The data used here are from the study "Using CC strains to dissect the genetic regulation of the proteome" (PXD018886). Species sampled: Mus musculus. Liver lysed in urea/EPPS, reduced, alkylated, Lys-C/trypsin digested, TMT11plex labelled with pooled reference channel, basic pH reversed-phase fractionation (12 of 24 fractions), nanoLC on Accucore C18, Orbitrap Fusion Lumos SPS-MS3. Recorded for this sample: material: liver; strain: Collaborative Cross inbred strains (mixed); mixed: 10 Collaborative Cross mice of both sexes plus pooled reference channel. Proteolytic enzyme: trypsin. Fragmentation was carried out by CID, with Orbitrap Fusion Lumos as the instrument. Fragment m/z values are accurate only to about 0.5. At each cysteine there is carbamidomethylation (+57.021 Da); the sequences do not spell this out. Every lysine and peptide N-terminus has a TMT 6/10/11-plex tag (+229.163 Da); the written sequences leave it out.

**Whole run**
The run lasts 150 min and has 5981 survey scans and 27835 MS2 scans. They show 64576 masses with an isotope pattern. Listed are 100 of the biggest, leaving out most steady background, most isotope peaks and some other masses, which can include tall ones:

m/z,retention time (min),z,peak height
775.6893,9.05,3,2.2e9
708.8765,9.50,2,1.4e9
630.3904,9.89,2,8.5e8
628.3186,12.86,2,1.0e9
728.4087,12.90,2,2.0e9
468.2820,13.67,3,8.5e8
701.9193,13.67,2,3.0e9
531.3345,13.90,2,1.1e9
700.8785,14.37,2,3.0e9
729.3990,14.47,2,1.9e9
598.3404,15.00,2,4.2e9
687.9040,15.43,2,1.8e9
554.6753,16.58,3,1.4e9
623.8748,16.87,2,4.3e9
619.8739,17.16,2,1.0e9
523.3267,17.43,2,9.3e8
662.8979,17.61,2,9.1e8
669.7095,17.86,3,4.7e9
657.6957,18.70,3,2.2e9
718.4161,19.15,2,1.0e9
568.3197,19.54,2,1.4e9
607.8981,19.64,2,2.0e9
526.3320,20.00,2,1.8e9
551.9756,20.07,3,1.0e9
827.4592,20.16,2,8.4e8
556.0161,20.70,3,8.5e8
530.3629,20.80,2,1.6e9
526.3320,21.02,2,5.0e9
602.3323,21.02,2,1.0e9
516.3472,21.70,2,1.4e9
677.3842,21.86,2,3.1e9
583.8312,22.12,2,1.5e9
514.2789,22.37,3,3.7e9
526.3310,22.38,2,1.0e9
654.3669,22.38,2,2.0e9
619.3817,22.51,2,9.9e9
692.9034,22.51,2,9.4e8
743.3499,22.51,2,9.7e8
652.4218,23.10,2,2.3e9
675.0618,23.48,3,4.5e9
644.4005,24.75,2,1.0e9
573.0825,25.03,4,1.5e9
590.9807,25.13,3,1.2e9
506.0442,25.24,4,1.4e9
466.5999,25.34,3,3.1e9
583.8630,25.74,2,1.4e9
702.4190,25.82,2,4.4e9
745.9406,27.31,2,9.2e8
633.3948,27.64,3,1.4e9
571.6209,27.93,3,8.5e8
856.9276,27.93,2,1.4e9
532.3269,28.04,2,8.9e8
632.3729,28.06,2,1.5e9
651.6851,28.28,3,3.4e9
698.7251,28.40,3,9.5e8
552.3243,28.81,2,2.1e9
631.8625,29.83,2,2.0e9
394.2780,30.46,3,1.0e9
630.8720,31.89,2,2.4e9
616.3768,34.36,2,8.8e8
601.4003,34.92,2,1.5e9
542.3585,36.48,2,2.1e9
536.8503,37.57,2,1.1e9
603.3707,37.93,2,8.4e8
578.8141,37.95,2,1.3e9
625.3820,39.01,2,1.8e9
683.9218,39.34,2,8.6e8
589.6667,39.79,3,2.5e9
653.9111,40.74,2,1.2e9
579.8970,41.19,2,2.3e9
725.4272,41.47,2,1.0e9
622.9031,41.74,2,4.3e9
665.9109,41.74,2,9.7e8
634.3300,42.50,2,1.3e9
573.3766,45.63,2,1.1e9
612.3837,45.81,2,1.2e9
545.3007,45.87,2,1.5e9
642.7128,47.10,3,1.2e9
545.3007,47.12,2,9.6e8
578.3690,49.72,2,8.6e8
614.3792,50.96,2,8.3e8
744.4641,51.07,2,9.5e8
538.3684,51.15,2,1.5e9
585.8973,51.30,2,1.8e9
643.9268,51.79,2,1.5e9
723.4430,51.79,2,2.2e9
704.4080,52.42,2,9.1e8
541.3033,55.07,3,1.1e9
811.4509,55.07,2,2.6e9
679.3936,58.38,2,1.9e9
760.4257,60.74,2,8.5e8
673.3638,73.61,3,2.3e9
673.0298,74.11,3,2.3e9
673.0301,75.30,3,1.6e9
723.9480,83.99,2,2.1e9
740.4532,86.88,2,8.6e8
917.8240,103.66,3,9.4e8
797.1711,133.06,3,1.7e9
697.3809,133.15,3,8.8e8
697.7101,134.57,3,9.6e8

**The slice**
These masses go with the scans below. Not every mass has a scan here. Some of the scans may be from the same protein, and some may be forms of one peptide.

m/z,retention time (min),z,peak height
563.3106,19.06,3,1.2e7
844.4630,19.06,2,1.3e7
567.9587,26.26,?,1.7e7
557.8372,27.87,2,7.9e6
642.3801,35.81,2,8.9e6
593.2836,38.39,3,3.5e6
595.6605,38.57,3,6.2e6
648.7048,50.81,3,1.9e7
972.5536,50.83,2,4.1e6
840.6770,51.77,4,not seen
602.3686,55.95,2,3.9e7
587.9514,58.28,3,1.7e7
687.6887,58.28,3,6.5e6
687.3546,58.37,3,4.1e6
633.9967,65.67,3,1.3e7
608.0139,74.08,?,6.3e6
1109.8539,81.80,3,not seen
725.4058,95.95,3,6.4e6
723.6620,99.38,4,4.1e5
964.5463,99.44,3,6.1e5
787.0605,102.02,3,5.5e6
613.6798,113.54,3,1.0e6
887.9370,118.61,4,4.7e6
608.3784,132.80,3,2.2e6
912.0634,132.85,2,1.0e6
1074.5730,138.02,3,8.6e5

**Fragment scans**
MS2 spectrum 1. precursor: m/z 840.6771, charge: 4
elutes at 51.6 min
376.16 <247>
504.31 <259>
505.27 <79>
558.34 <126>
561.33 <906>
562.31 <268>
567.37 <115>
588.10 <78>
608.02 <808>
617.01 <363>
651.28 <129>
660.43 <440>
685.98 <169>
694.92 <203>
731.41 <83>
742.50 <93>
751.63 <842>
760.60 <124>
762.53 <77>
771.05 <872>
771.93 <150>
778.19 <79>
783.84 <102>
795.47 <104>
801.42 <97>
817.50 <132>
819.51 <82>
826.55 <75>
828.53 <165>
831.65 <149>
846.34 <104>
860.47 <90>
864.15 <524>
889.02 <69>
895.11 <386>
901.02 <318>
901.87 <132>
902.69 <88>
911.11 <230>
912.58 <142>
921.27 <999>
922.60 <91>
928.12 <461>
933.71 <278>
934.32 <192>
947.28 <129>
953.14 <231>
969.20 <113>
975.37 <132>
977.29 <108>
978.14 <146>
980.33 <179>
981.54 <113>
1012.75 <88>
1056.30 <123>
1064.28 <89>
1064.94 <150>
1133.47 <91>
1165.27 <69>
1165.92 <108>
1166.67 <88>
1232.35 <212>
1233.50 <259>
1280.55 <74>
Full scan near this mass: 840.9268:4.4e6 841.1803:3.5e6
Proposed peptides: {"TAYSCYGTVSSLNGEPEQGVAVEAVGQK": "very likely"}
Fragment annotation:
y1 376.16
y2 504.31
y2 M+1 505.27
y3 561.33
y3 M+1 562.31
b9 2+ 617.01
y4 660.43
y5 731.41
y13 2+ 771.05
y14-H2O 2+ 826.55
b14 2+ 846.34
y6 860.47
y15 2+ 864.15
y16 2+ 921.27
b6 975.37
b8 1133.47

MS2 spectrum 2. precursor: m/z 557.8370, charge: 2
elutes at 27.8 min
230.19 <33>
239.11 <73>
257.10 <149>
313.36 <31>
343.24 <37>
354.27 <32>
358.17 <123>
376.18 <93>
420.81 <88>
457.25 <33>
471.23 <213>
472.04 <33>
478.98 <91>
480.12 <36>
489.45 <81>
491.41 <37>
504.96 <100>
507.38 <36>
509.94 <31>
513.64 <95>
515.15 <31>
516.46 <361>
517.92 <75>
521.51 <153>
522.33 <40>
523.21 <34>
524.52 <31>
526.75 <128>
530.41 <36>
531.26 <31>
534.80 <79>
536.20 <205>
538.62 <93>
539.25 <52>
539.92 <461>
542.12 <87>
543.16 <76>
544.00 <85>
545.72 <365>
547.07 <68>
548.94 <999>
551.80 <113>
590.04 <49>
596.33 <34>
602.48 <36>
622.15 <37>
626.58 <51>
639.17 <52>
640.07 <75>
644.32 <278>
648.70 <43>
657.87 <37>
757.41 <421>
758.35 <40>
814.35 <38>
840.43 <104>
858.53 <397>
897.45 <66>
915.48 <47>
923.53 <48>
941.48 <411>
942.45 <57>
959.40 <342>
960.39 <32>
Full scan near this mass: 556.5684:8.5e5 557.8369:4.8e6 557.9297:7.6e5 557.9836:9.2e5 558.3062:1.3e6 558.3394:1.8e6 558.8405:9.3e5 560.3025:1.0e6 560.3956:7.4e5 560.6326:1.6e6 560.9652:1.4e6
Proposed peptides: {"LTTVLTTH": "near certain"}
Fragment annotation:
y2-H2O 239.11
y2 257.10
b1 343.24
y3 358.17
y4 471.23
y4 M+1 472.04
precursor-H2O 2+ 548.94
b4 644.32
b5 757.41
b5 M+1 758.35
b6-H2O 840.43
b6 858.53
b7-H2O 941.48
b7-H2O M+1 942.45

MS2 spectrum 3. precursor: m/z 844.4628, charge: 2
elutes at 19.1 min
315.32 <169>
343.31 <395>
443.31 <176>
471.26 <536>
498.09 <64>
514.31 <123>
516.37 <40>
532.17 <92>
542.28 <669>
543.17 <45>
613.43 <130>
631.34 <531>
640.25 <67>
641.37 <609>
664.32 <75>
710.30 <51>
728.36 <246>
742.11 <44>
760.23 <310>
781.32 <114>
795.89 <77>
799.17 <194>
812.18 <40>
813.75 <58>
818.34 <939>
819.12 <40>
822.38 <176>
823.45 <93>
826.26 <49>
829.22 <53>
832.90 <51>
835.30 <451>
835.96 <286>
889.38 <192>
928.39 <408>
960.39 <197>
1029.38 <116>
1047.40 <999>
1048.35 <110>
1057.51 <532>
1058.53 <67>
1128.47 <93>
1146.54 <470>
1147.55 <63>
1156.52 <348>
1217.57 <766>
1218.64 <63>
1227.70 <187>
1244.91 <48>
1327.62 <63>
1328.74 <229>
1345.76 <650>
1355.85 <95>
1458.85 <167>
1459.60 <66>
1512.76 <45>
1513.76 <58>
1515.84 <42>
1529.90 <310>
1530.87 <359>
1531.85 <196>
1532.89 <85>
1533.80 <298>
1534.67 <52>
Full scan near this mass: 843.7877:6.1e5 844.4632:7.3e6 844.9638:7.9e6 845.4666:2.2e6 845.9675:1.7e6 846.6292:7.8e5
Proposed peptides: {"LQAVSAEEVAQTGR": "near certain"}
Fragment annotation:
a1 315.32
b1 343.31
a2 443.31
b2 471.26
a3 514.31
y5 532.17
b3 542.28
b3 M+1 543.17
a4 613.43
y6 631.34
b4 641.37
y13-H2O 2+ 664.32
b5-H2O 710.30
b5 728.36
y7 760.23
b6-H2O 781.32
precursor-H2O 2+ 835.30
y8 889.38
b7 928.39
y9 960.39
y10 1047.40
y10 M+1 1048.35
b8 1057.51
b8 M+1 1058.53
y11-H2O 1128.47
y11 1146.54
y11 M+1 1147.55
b9 1156.52
y12 1217.57
y12 M+1 1218.64
b10 1227.70
y13-H2O 1327.62
y13 1345.76
b11 1355.85
b13 1513.76

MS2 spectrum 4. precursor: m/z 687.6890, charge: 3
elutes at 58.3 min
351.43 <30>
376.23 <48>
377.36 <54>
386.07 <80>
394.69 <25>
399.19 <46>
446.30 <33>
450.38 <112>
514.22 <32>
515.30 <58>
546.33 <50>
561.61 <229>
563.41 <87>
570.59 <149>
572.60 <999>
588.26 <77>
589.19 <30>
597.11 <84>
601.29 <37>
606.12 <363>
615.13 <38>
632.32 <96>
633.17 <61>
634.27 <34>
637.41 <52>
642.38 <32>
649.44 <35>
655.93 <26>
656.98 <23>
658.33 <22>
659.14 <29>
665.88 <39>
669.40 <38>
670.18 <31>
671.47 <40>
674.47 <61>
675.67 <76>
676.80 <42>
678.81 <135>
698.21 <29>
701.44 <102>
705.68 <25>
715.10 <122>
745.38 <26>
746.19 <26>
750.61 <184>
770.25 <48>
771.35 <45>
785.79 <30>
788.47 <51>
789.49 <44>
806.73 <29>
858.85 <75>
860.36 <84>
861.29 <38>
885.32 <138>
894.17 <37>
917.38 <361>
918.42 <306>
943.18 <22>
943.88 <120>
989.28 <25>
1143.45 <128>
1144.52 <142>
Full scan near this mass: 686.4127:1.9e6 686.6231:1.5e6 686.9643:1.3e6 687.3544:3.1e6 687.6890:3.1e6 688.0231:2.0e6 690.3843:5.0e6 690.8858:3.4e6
Proposed peptides: {"FPGGLSEPGEDIADTAVR at M+1": "near certain"}
Fragment annotation:
y11-H2O 2+ 563.41
y11 2+ 572.60
b4 588.26
b4 M+1 589.19
y6 632.32
b11 2+ 658.33
b5 701.44
b12 2+ 715.10
y7 745.38
b13 2+ 750.61
b6 788.47
y8 860.36
y8 M+1 861.29
b16-H2O 2+ or b16-NH3 2+ 885.32
b7 917.38
b17 2+ 943.88
y11 1143.45

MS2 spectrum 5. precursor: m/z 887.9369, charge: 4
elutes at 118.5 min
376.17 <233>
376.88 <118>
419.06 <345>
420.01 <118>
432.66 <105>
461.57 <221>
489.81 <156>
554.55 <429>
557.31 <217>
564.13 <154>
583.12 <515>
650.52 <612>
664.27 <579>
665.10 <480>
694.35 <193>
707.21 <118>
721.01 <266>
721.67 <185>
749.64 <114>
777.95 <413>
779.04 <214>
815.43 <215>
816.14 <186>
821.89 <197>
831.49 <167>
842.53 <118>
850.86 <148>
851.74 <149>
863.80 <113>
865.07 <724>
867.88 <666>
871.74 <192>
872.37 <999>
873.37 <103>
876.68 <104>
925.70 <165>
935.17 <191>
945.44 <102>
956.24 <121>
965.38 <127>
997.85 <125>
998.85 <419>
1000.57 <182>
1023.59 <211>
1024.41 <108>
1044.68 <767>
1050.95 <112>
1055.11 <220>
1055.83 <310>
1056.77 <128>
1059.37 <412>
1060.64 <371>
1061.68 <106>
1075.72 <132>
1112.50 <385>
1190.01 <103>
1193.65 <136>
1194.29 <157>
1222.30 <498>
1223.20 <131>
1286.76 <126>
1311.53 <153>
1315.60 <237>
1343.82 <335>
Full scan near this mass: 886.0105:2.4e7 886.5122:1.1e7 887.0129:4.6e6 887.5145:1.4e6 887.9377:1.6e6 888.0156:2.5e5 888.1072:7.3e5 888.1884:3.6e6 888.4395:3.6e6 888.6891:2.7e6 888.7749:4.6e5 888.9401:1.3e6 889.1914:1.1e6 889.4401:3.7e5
Proposed peptides: {"LITHGLGGEGYLNFM[+15.9949]GNEFGHPEWLDFPR": "near certain"}
Fragment annotation:
b5 2+ 376.17
y3 419.06
y3 M+1 420.01
b6 2+ 432.66
b8 2+ 489.81
b9 2+ 554.55
b3 557.31
b10 2+ 583.12
b11 2+ 664.27
b4 694.35
b12 2+ 721.01
b13 2+ 777.95
y14 2+ 850.86
b14 2+ or y21-H2O 3+ 851.74
y16 2+ 997.85
y17 2+ 1055.11
y8 1059.37

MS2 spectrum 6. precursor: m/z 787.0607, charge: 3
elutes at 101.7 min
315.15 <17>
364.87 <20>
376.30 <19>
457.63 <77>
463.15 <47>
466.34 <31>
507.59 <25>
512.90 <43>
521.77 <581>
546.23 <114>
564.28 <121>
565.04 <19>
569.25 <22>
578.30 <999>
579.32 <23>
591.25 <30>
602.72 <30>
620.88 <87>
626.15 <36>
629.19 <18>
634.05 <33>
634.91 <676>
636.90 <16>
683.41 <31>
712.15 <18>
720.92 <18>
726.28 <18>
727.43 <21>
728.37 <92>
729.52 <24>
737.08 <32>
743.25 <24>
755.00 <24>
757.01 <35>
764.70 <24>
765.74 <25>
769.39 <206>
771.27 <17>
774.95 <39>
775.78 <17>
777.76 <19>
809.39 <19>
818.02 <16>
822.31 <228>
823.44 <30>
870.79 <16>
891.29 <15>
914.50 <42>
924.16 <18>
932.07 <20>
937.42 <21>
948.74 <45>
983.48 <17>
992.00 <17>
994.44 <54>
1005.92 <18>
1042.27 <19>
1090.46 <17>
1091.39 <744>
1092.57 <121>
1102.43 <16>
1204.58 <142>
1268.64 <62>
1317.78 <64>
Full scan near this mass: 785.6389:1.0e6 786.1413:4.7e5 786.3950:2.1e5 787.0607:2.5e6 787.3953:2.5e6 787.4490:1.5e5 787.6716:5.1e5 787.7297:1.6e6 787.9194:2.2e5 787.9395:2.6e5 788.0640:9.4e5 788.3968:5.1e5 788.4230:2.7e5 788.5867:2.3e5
Proposed peptides: no confident match

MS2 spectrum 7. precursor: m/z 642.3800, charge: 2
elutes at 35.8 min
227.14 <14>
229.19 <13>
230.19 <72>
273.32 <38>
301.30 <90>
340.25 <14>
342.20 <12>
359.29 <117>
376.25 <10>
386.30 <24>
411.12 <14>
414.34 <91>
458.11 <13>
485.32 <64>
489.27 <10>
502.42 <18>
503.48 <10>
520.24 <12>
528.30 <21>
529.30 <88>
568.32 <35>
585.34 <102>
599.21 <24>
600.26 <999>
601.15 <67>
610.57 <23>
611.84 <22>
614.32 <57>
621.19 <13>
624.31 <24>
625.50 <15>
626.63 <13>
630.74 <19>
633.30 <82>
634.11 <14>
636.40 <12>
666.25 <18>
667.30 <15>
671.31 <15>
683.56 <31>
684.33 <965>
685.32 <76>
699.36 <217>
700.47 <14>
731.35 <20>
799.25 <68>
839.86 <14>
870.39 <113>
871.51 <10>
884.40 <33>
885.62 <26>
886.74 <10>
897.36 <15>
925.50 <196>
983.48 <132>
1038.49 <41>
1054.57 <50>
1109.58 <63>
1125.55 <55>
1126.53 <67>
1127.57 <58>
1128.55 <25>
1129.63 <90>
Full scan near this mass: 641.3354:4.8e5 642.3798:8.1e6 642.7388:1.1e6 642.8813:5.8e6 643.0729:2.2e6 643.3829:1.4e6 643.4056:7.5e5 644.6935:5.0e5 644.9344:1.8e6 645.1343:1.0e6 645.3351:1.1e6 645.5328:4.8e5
Proposed peptides: {"ALADVPELAR": "near certain"}
Fragment annotation:
b1 301.30
y3 359.29
a2 386.30
b2 414.34
b3 485.32
y5-NH3 568.32
y5 585.34
b4 600.26
b4 M+1 601.15
precursor-H2O 2+ 633.30
y6 684.33
y6 M+1 685.32
b5 699.36
b5 M+1 700.47
y7 799.25
y8 870.39
y8 M+1 871.51
b7 925.50
y9 983.48
b8 1038.49
b9 1109.58

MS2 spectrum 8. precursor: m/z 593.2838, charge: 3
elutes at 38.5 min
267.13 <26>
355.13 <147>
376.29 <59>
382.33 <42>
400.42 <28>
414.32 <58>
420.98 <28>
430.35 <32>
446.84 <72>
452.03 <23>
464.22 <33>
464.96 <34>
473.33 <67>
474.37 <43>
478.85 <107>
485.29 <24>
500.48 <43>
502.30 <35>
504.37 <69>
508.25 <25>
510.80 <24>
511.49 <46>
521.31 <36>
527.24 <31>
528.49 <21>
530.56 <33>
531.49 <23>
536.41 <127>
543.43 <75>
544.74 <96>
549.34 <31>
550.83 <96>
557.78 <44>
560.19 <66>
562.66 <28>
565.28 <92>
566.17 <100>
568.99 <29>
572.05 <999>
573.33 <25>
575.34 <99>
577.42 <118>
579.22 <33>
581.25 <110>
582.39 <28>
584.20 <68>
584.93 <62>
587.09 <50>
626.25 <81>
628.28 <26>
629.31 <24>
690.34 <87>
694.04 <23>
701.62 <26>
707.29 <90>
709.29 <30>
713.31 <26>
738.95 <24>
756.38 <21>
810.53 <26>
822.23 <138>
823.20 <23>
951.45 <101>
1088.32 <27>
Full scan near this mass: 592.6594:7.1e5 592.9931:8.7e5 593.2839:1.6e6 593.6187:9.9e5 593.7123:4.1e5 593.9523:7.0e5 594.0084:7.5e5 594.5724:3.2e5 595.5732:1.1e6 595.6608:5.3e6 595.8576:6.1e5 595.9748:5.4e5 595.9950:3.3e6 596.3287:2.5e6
Proposed peptides: {"ISIM[+15.9949]HEDWCWR": "near certain"}
Fragment annotation:
b5 2+ 414.32
b2 430.35
b6 2+ 478.85
y3 521.31
b7 2+ 536.41
b3 543.43
y7 2+ 544.74
b4 690.34
y4 707.29
y5 822.23
y5 M+1 823.20
y6 951.45
y7 1088.32

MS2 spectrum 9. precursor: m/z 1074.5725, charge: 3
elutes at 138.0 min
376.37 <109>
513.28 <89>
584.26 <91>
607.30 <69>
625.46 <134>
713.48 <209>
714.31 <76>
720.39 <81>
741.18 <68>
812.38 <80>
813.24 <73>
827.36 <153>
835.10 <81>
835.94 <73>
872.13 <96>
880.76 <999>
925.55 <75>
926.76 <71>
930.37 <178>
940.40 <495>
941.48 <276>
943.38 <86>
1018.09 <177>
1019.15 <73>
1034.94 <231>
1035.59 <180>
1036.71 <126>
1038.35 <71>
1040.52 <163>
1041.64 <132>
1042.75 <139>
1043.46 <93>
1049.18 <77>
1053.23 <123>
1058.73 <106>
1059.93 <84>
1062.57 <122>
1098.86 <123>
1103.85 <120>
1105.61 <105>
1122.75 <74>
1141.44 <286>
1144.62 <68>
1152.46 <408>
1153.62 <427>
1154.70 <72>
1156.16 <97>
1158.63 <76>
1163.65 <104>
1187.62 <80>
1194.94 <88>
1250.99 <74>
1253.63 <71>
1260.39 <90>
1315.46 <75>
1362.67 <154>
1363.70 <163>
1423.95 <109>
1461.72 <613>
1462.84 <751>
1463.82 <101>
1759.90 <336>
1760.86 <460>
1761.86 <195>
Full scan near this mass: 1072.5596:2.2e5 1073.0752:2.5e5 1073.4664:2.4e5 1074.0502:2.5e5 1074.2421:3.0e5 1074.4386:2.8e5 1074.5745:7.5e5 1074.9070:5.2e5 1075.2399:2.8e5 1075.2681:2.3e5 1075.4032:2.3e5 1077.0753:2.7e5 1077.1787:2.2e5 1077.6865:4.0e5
Proposed peptides: {"SFFSELPDPLVPYSMQIDLVEAHK at M+1": "very likely", "SFFSELPDPLVPYSMQ[+0.9840]IDLVEAHK": "long shot"}
Fragment annotation under the best match:
y1 376.37
y2 513.28
y3 584.26
b9 2+ 625.46
y4 713.48
y4 M+1 714.31
y5 812.38
b5 827.36
y13 2+ 880.76
y6 925.55
y14 2+ 930.37
b6 940.40
b6 M+1 941.48
y16 2+ or b16 2+ 1034.94
y7 1040.52
y7 M+1 1041.64
y18 2+ 1141.44
b8 1152.46
y8 1153.62
y8 M+1 1154.70
b10 1362.67
b10 M+1 1363.70
b11 1461.72
y13 1759.90

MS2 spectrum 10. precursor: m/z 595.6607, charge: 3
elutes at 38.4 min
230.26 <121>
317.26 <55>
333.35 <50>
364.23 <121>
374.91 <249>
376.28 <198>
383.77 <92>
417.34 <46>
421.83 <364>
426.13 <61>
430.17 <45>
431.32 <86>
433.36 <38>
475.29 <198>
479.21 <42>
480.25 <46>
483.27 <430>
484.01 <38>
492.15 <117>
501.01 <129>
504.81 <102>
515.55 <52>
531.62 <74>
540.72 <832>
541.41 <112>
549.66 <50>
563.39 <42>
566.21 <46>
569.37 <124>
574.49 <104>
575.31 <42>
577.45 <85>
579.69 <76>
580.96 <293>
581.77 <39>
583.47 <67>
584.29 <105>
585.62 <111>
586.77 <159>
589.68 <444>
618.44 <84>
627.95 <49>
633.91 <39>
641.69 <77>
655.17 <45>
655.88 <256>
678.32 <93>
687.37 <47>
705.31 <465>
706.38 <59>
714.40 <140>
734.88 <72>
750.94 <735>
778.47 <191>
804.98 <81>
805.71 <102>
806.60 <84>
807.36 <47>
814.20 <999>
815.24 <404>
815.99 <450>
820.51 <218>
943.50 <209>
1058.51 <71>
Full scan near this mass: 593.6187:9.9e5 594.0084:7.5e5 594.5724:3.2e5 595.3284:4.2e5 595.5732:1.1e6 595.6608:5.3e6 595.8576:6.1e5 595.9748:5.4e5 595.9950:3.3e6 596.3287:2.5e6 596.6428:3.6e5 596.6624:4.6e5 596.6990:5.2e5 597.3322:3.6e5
Proposed peptides: no confident match

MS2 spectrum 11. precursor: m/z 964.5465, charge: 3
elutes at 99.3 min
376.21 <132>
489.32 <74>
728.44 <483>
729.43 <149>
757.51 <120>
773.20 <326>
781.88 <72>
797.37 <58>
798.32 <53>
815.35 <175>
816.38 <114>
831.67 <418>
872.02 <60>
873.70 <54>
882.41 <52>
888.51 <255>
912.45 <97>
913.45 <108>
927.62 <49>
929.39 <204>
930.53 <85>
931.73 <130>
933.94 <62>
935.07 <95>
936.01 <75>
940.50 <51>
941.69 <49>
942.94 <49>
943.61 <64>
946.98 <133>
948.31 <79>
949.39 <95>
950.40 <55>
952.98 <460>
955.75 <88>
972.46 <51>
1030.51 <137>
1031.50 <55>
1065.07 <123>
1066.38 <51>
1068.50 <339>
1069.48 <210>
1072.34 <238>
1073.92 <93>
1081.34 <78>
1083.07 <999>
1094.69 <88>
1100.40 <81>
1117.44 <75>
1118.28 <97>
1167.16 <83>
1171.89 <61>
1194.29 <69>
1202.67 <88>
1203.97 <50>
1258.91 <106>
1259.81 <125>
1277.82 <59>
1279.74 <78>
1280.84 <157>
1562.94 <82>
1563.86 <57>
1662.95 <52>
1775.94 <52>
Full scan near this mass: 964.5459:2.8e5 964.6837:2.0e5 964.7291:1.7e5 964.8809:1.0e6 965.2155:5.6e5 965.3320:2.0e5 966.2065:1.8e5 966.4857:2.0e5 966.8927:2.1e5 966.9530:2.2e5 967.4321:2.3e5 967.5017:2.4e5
Proposed peptides: {"LPSQGNELPNPSVVLSTNSPAALK": "very likely"}
Fragment annotation:
y1 376.21
y2 489.32
y5 728.44
y5 M+1 729.43
b13-H2O 2+ 773.20
b13 2+ 781.88
y6-H2O 797.37
y6 815.35
y6 M+1 816.38
b14 2+ 831.67
y16 2+ or y7-NH3 912.45
y7 929.39
y7 M+1 930.53
b16 2+ 931.73
y8 1030.51
y8 M+1 1031.50
b8 1068.50
b8 M+1 1069.48
b19 2+ 1083.07
y9 1117.44
b23 2+ 1258.91
b10 1279.74

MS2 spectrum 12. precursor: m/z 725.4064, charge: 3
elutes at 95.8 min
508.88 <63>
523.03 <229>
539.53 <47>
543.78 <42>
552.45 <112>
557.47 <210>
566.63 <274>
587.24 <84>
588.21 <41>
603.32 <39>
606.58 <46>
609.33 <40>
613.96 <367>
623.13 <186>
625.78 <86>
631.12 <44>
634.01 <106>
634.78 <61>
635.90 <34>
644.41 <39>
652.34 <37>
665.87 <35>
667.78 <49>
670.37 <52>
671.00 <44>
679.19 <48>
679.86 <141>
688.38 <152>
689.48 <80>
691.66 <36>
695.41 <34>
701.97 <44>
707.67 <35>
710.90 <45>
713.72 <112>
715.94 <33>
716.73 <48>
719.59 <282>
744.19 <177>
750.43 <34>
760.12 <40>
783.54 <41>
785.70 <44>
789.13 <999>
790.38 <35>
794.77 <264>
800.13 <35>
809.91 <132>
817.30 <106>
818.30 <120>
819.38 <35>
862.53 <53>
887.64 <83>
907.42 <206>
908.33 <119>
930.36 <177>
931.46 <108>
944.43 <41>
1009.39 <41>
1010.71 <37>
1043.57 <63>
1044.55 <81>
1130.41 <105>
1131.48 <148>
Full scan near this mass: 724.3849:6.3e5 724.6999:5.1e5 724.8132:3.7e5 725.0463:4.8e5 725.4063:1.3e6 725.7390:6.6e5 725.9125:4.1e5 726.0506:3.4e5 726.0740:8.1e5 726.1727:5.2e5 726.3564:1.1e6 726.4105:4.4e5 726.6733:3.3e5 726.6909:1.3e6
Proposed peptides: {"VQSSYLHSLLETGELLR": "near certain"}
Fragment annotation:
y5 587.24
y5 M+1 588.21
b9-H2O 2+ 613.96
b9 2+ 623.13
b10 2+ 679.86
y6 688.38
y6 M+1 689.48
precursor-H2O 3+ 719.59
b11 2+ 744.19
b12 2+ 794.77
y7 817.30
b14 2+ 887.64
b6 907.42
b6 M+1 908.33
y8 930.36
y8 M+1 931.46
y9 1043.57
b7 1044.55
y10 1130.41
b8 1131.48

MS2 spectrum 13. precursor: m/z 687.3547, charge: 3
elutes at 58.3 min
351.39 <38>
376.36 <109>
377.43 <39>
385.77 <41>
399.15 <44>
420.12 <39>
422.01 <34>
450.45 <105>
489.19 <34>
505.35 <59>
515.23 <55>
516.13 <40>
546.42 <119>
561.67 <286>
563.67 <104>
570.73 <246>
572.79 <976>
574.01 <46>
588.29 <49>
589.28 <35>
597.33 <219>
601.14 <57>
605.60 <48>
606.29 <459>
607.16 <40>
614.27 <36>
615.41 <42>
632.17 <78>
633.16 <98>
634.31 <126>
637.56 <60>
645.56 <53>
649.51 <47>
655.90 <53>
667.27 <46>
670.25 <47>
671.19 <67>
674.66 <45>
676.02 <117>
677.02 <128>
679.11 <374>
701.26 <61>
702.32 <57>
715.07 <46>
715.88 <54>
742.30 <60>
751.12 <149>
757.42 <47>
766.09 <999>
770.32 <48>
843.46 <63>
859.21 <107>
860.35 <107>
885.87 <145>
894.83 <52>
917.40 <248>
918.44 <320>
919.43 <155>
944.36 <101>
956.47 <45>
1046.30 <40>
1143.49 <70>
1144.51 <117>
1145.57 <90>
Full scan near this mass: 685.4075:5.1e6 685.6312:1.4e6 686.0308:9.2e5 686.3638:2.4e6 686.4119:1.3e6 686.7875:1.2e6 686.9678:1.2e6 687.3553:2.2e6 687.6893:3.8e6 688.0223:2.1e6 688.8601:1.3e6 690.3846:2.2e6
Proposed peptides: {"FPGGLSEPGEDIADTAVR": "very likely"}
Fragment annotation:
y11-NH3 2+ or y11-H2O 2+ 563.67
b4 588.29
y6-H2O 614.27
y6 632.17
b5 701.26
b6-H2O 770.32
y8 860.35
b7 917.40
y10 1046.30
y11 1143.49

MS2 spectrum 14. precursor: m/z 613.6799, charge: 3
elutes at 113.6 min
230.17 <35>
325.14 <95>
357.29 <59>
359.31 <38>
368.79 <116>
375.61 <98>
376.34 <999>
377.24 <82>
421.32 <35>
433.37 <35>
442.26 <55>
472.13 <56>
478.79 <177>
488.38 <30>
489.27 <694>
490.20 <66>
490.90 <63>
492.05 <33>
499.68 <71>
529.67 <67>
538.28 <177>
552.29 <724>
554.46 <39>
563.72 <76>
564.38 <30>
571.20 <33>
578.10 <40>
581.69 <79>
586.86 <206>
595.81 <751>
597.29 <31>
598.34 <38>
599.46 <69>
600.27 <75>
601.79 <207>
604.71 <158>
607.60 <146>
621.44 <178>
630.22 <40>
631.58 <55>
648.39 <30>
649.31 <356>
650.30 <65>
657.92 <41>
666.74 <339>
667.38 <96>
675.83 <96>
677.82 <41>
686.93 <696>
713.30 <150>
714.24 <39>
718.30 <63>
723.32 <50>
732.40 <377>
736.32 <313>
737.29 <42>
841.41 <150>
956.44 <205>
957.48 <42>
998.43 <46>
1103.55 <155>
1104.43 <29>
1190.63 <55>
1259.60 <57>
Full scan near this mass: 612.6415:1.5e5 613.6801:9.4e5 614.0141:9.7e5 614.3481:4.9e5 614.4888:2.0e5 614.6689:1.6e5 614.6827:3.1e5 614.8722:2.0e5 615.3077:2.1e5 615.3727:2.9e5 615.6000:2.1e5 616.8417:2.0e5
Proposed peptides: {"LWALQDFSCLK": "near certain"}
Fragment annotation:
y3 2+ 325.14
y4 2+ 368.79
y1 376.34
y1 M+1 377.24
b5 2+ 421.32
y5 2+ 442.26
b6 2+ 478.79
y2 489.27
y2 M+1 490.20
y6 2+ 499.68
b7 2+ 552.29
y7 2+ 563.72
b8-H2O 2+ 586.86
b8 2+ 595.81
b3 600.27
precursor-H2O 3+ 607.60
y3 649.31
y3 M+1 650.30
b9-H2O 2+ 666.74
b9 2+ 675.83
b4 713.30
b4 M+1 714.24
y4-H2O 718.30
b10-H2O 2+ 723.32
b10 2+ 732.40
y4 736.32
y4 M+1 737.29
b5 841.41
b6 956.44
b6 M+1 957.48
y6 998.43
b7 1103.55
b7 M+1 1104.43
b8 1190.63

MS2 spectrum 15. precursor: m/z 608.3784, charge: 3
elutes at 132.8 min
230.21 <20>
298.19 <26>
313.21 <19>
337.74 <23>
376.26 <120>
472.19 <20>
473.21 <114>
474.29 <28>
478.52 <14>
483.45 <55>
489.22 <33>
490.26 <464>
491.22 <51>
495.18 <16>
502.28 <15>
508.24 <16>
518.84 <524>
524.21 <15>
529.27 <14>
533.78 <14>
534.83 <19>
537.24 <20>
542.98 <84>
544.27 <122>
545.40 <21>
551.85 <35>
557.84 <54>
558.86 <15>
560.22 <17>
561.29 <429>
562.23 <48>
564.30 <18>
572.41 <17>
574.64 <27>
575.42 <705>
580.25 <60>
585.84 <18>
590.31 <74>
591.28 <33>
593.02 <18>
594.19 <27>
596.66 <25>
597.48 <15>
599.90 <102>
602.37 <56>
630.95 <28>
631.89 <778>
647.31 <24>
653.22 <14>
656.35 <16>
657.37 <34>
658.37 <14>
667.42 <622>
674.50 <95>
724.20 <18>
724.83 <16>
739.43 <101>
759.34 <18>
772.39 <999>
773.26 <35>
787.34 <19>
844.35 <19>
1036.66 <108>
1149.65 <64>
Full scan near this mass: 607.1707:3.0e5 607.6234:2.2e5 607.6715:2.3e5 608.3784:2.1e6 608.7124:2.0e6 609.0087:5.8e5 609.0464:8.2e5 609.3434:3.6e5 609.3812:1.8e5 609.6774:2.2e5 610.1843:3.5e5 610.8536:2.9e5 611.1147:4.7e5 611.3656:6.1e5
Proposed peptides: {"LWPLPEALLANK": "near certain"}
Fragment annotation:
y4 2+ 337.74
y1 376.26
y2-NH3 473.21
b6 2+ 483.45
y2 490.26
y2 M+1 491.22
b7 2+ 518.84
y8 2+ 542.98
y3-NH3 544.27
y3-NH3 M+1 545.40
y3 561.29
y3 M+1 562.23
b8 2+ 575.42
y9-H2O 2+ 590.31
precursor-H2O 3+ 602.37
b9 2+ 631.89
y4-NH3 657.37
y4-NH3 M+1 658.37
b10 2+ 667.42
y4 674.50
b4 739.43
b7 1036.66
b8 1149.65

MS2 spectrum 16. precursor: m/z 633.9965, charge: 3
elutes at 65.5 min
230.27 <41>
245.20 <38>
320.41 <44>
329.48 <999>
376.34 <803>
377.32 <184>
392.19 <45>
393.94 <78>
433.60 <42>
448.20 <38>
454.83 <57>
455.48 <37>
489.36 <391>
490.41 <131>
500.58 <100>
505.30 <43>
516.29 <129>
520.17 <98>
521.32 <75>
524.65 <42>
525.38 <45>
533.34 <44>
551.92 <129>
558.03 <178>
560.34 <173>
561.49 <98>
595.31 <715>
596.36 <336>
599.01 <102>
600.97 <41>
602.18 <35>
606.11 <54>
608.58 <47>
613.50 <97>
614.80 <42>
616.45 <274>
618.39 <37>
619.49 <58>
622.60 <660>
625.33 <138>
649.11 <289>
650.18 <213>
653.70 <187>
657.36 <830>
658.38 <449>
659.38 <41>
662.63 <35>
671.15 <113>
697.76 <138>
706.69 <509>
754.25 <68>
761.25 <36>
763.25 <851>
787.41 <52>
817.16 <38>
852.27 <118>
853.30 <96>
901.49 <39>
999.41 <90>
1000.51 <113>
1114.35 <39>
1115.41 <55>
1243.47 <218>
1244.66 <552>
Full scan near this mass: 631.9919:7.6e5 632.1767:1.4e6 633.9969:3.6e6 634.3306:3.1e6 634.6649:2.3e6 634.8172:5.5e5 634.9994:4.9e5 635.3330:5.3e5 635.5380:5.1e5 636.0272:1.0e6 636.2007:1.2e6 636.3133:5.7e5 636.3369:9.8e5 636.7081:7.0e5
Proposed peptides: {"M[+15.9949]AFPCFDEPALK": "near certain"}
Fragment annotation:
y2 2+ 245.20
y4 2+ 329.48
y1 376.34
y5 2+ 393.94
b2 448.20
y2 489.36
y2 M+1 490.41
b6 2+ 500.58
y7-NH3 2+ or y7-H2O 2+ 516.29
y7 2+ 524.65
b7 2+ 558.03
y3 560.34
b3 595.31
b3 M+1 596.36
b8-H2O 2+ 613.50
b8 2+ 622.60
y9 2+ 653.70
y4 657.36
y4 M+1 658.38
b9 2+ 671.15
b10 2+ 706.69
b11 2+ 763.25
b5 852.27
y6 901.49
b6 999.41
b7 1114.35
b8 1243.47

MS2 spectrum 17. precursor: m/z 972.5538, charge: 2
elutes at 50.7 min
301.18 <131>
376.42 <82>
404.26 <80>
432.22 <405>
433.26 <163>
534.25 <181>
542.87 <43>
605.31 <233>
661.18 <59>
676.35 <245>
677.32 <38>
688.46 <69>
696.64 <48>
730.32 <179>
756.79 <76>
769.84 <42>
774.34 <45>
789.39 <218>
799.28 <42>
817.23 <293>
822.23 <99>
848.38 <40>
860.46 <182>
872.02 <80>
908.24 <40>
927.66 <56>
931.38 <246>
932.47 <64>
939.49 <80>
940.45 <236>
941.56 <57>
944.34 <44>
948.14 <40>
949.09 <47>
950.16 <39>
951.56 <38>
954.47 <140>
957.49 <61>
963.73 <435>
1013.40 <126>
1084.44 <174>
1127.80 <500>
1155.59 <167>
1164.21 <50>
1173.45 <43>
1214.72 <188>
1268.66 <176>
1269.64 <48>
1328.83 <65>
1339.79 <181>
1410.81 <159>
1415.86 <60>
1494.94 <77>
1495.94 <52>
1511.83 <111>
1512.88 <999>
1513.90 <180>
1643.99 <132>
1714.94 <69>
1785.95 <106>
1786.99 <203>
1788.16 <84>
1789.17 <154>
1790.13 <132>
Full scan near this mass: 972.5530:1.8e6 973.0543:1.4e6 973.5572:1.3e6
Proposed peptides: {"AMPSNSPVAALAATGK": "near certain"}
Fragment annotation:
b1 301.18
y1 376.42
a2 404.26
b2 432.22
y3 534.25
y4 605.31
y5 676.35
y5 M+1 677.32
b5 730.32
y6 or a6 789.39
b6-H2O 799.28
b6 817.23
y7 860.46
y8 931.38
y8 M+1 932.47
precursor-H2O 2+ 963.73
b8 1013.40
b9 1084.44
y10 1127.80
b10 1155.59
y11 1214.72
b11 1268.66
b11 M+1 1269.64
y12 1328.83
b12 1339.79
b13 1410.81
y13 1415.86
b14 1511.83
y14 1512.88
y14 M+1 1513.90
y15 1643.99

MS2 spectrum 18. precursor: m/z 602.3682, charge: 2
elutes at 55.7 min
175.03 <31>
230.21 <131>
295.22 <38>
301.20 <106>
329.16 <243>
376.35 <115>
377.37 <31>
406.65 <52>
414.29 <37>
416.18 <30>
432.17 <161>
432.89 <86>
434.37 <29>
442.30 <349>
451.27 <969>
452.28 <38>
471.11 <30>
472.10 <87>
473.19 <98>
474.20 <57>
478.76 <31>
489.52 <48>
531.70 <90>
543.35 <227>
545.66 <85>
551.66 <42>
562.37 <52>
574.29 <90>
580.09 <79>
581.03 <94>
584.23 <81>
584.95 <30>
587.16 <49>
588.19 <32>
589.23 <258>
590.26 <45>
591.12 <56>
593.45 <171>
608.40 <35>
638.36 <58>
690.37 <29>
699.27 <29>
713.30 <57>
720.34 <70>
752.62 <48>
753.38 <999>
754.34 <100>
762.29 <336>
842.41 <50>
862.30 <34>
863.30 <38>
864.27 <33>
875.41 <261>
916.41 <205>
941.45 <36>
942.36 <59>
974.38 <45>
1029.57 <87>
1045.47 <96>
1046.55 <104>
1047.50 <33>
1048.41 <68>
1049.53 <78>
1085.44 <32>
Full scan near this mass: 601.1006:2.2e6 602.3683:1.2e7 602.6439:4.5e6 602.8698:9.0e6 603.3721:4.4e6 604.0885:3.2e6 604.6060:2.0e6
Proposed peptides: {"VLPVDYLR": "near certain"}
Fragment annotation:
y1 175.03
a1 301.20
b1 329.16
a2 414.29
b2 442.30
y3 451.27
y3 M+1 452.28
precursor-H2O 2+ 593.45
b4 638.36
b5 753.38
b5 M+1 754.34
y6 762.29
y7 875.41
b6 916.41
b7 1029.57

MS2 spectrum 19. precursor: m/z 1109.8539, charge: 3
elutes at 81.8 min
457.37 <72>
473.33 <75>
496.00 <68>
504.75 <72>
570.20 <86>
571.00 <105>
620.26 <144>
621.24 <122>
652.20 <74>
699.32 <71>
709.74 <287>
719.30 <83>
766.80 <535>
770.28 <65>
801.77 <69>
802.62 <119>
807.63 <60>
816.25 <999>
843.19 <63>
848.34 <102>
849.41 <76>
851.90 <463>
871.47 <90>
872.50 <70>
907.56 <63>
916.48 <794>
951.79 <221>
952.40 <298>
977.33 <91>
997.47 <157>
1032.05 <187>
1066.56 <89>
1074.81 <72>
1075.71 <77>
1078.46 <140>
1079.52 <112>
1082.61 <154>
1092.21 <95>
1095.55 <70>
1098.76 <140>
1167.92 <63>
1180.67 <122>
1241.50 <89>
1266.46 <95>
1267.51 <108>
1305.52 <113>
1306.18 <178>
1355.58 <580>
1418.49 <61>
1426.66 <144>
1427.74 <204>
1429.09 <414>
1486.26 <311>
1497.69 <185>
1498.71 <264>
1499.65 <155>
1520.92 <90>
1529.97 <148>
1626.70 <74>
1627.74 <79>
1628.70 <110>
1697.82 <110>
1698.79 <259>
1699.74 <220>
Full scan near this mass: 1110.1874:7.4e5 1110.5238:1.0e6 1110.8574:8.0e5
Proposed peptides: {"NIIEATHMYDNVAEACSTTEEVFNSPR": "near certain"}
Fragment annotation:
b2 457.37
y4 473.33
b7 2+ 504.75
b3 or b8 2+ 570.20
y5 620.26
b4 699.32
b10 2+ 709.74
y6 719.30
b11 2+ 766.80
b5 770.28
b12 2+ 816.25
y7 848.34
b13 2+ 851.90
b6 871.47
b15 2+ 951.79
y8 977.33
b17 2+ 1074.81
y9 1078.46
y9 M+1 1079.52
y11 1266.46
b21 2+ 1305.52
y23-H2O 2+ 1306.18
y12 1426.66
y13 1497.69
y14 1626.70
y14 M+1 1627.74
y15 1697.82

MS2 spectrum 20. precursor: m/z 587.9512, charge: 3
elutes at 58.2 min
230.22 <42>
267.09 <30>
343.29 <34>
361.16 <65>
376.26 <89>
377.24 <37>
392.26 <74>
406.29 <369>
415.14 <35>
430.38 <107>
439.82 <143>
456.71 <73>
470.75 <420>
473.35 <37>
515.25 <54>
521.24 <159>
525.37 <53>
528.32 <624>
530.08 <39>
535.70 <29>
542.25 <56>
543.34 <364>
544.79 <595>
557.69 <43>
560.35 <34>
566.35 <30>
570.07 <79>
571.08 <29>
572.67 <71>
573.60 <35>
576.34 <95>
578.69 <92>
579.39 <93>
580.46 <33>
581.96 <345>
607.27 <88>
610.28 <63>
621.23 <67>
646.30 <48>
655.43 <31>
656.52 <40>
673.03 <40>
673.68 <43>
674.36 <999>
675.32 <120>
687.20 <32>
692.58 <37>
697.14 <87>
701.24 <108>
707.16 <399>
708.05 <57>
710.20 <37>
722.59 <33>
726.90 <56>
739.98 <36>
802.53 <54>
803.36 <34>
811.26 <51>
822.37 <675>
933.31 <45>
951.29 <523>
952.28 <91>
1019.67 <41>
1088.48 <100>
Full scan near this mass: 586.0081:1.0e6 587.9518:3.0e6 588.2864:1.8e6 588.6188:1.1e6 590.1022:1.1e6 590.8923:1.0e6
Against scan 8, the neutral mass is about 16.00 Da lighter. Recurring here: that scan's b2, b3, y3, y4, y5, y6, y7 and y7 2+. Shifted by that mass, divided by the ion's charge: scan 8's b4 to 674.36, b5 2+ to 406.29, b6 2+ to 470.75, b7 2+ to 528.32.
Proposed peptides: {"ISIMHEDWCWR": "near certain"}
Fragment annotation:
b1 343.29
y2 361.16
b5 2+ 406.29
b2 430.38
b6 2+ 470.75
y3 521.24
b3-H2O 525.37
b7 2+ 528.32
b3 543.34
y7 2+ 544.79
precursor-H2O 3+ 581.96
y8 2+ 610.28
b4 674.36
b4 M+1 675.32
b9 2+ or y10-H2O 2+ 701.24
y4 707.16
y4 M+1 708.05
y10 2+ 710.20
y5 822.37
y6-H2O 933.31
y6 951.29
y6 M+1 952.28
y7 1088.48

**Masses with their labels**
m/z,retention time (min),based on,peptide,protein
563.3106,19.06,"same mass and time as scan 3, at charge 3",LQAVSAEEVAQTGR,Tha1
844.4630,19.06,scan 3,LQAVSAEEVAQTGR,Tha1
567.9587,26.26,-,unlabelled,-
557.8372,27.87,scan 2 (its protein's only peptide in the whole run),LTTVLTTH,Hagh (rests on one peptide)
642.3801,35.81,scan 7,ALADVPELAR,Gbe1
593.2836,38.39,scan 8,ISIM[+15.9949]HEDWCWR,Nomo1
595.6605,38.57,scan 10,unlabelled,-
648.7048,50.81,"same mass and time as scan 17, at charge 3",AMPSNSPVAALAATGK,Vapb
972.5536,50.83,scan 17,AMPSNSPVAALAATGK,Vapb
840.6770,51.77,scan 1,TAYSCYGTVSSLNGEPEQGVAVEAVGQK,Nomo1
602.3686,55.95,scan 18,VLPVDYLR,Tha1
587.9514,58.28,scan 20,ISIMHEDWCWR,Nomo1
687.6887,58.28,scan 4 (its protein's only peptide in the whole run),FPGGLSEPGEDIADTAVR at M+1,Nudt6 (rests on one peptide)
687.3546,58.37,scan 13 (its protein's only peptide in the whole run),FPGGLSEPGEDIADTAVR,Nudt6 (rests on one peptide)
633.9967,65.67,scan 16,M[+15.9949]AFPCFDEPALK,Erap1
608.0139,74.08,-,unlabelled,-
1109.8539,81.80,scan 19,NIIEATHMYDNVAEACSTTEEVFNSPR,Arhgap35
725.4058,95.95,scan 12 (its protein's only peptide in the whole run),VQSSYLHSLLETGELLR,Naa25 (rests on one peptide)
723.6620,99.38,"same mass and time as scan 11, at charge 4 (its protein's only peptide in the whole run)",LPSQGNELPNPSVVLSTNSPAALK,Arhgef26 (rests on one peptide)
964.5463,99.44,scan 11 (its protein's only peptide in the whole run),LPSQGNELPNPSVVLSTNSPAALK,Arhgef26 (rests on one peptide)
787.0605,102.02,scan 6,unlabelled,-
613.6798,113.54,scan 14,LWALQDFSCLK,Tbl3
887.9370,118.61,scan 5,LITHGLGGEGYLNFM[+15.9949]GNEFGHPEWLDFPR,Gbe1
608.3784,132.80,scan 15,LWPLPEALLANK,Tbl3
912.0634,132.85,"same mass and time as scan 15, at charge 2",LWPLPEALLANK,Tbl3
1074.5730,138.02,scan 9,SFFSELPDPLVPYSMQIDLVEAHK at M+1,Arhgap35

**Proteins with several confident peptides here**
- Scans 1, 8 and 20: 2 peptides of BOS complex subunit NOMO1 (Nomo1, Q6GQT9). These scans cover residues 549-559 and 951-978 of its 1214 residues.
- Scans 3 and 18: 2 peptides of L-threonine aldolase (Tha1, Q6XPS7). These scans cover residues 188-195 and 344-357 of its 400 residues.
- Scans 5 and 7: 2 peptides of 1,4-alpha-glucan-branching enzyme (Gbe1, Q9D6Y9). These scans cover residues 21-30 and 525-553 of its 702 residues.
- Scans 9 and 19: 2 peptides of Rho GTPase-activating protein 35 (Arhgap35, Q91YM2). These scans cover residues 946-972 and 1323-1346 of its 1499 residues.
- Scans 14 and 15: 2 peptides of Tbl3 protein (Tbl3, A0JLN6). These scans cover residues 116-127 and 216-226 of its 470 residues.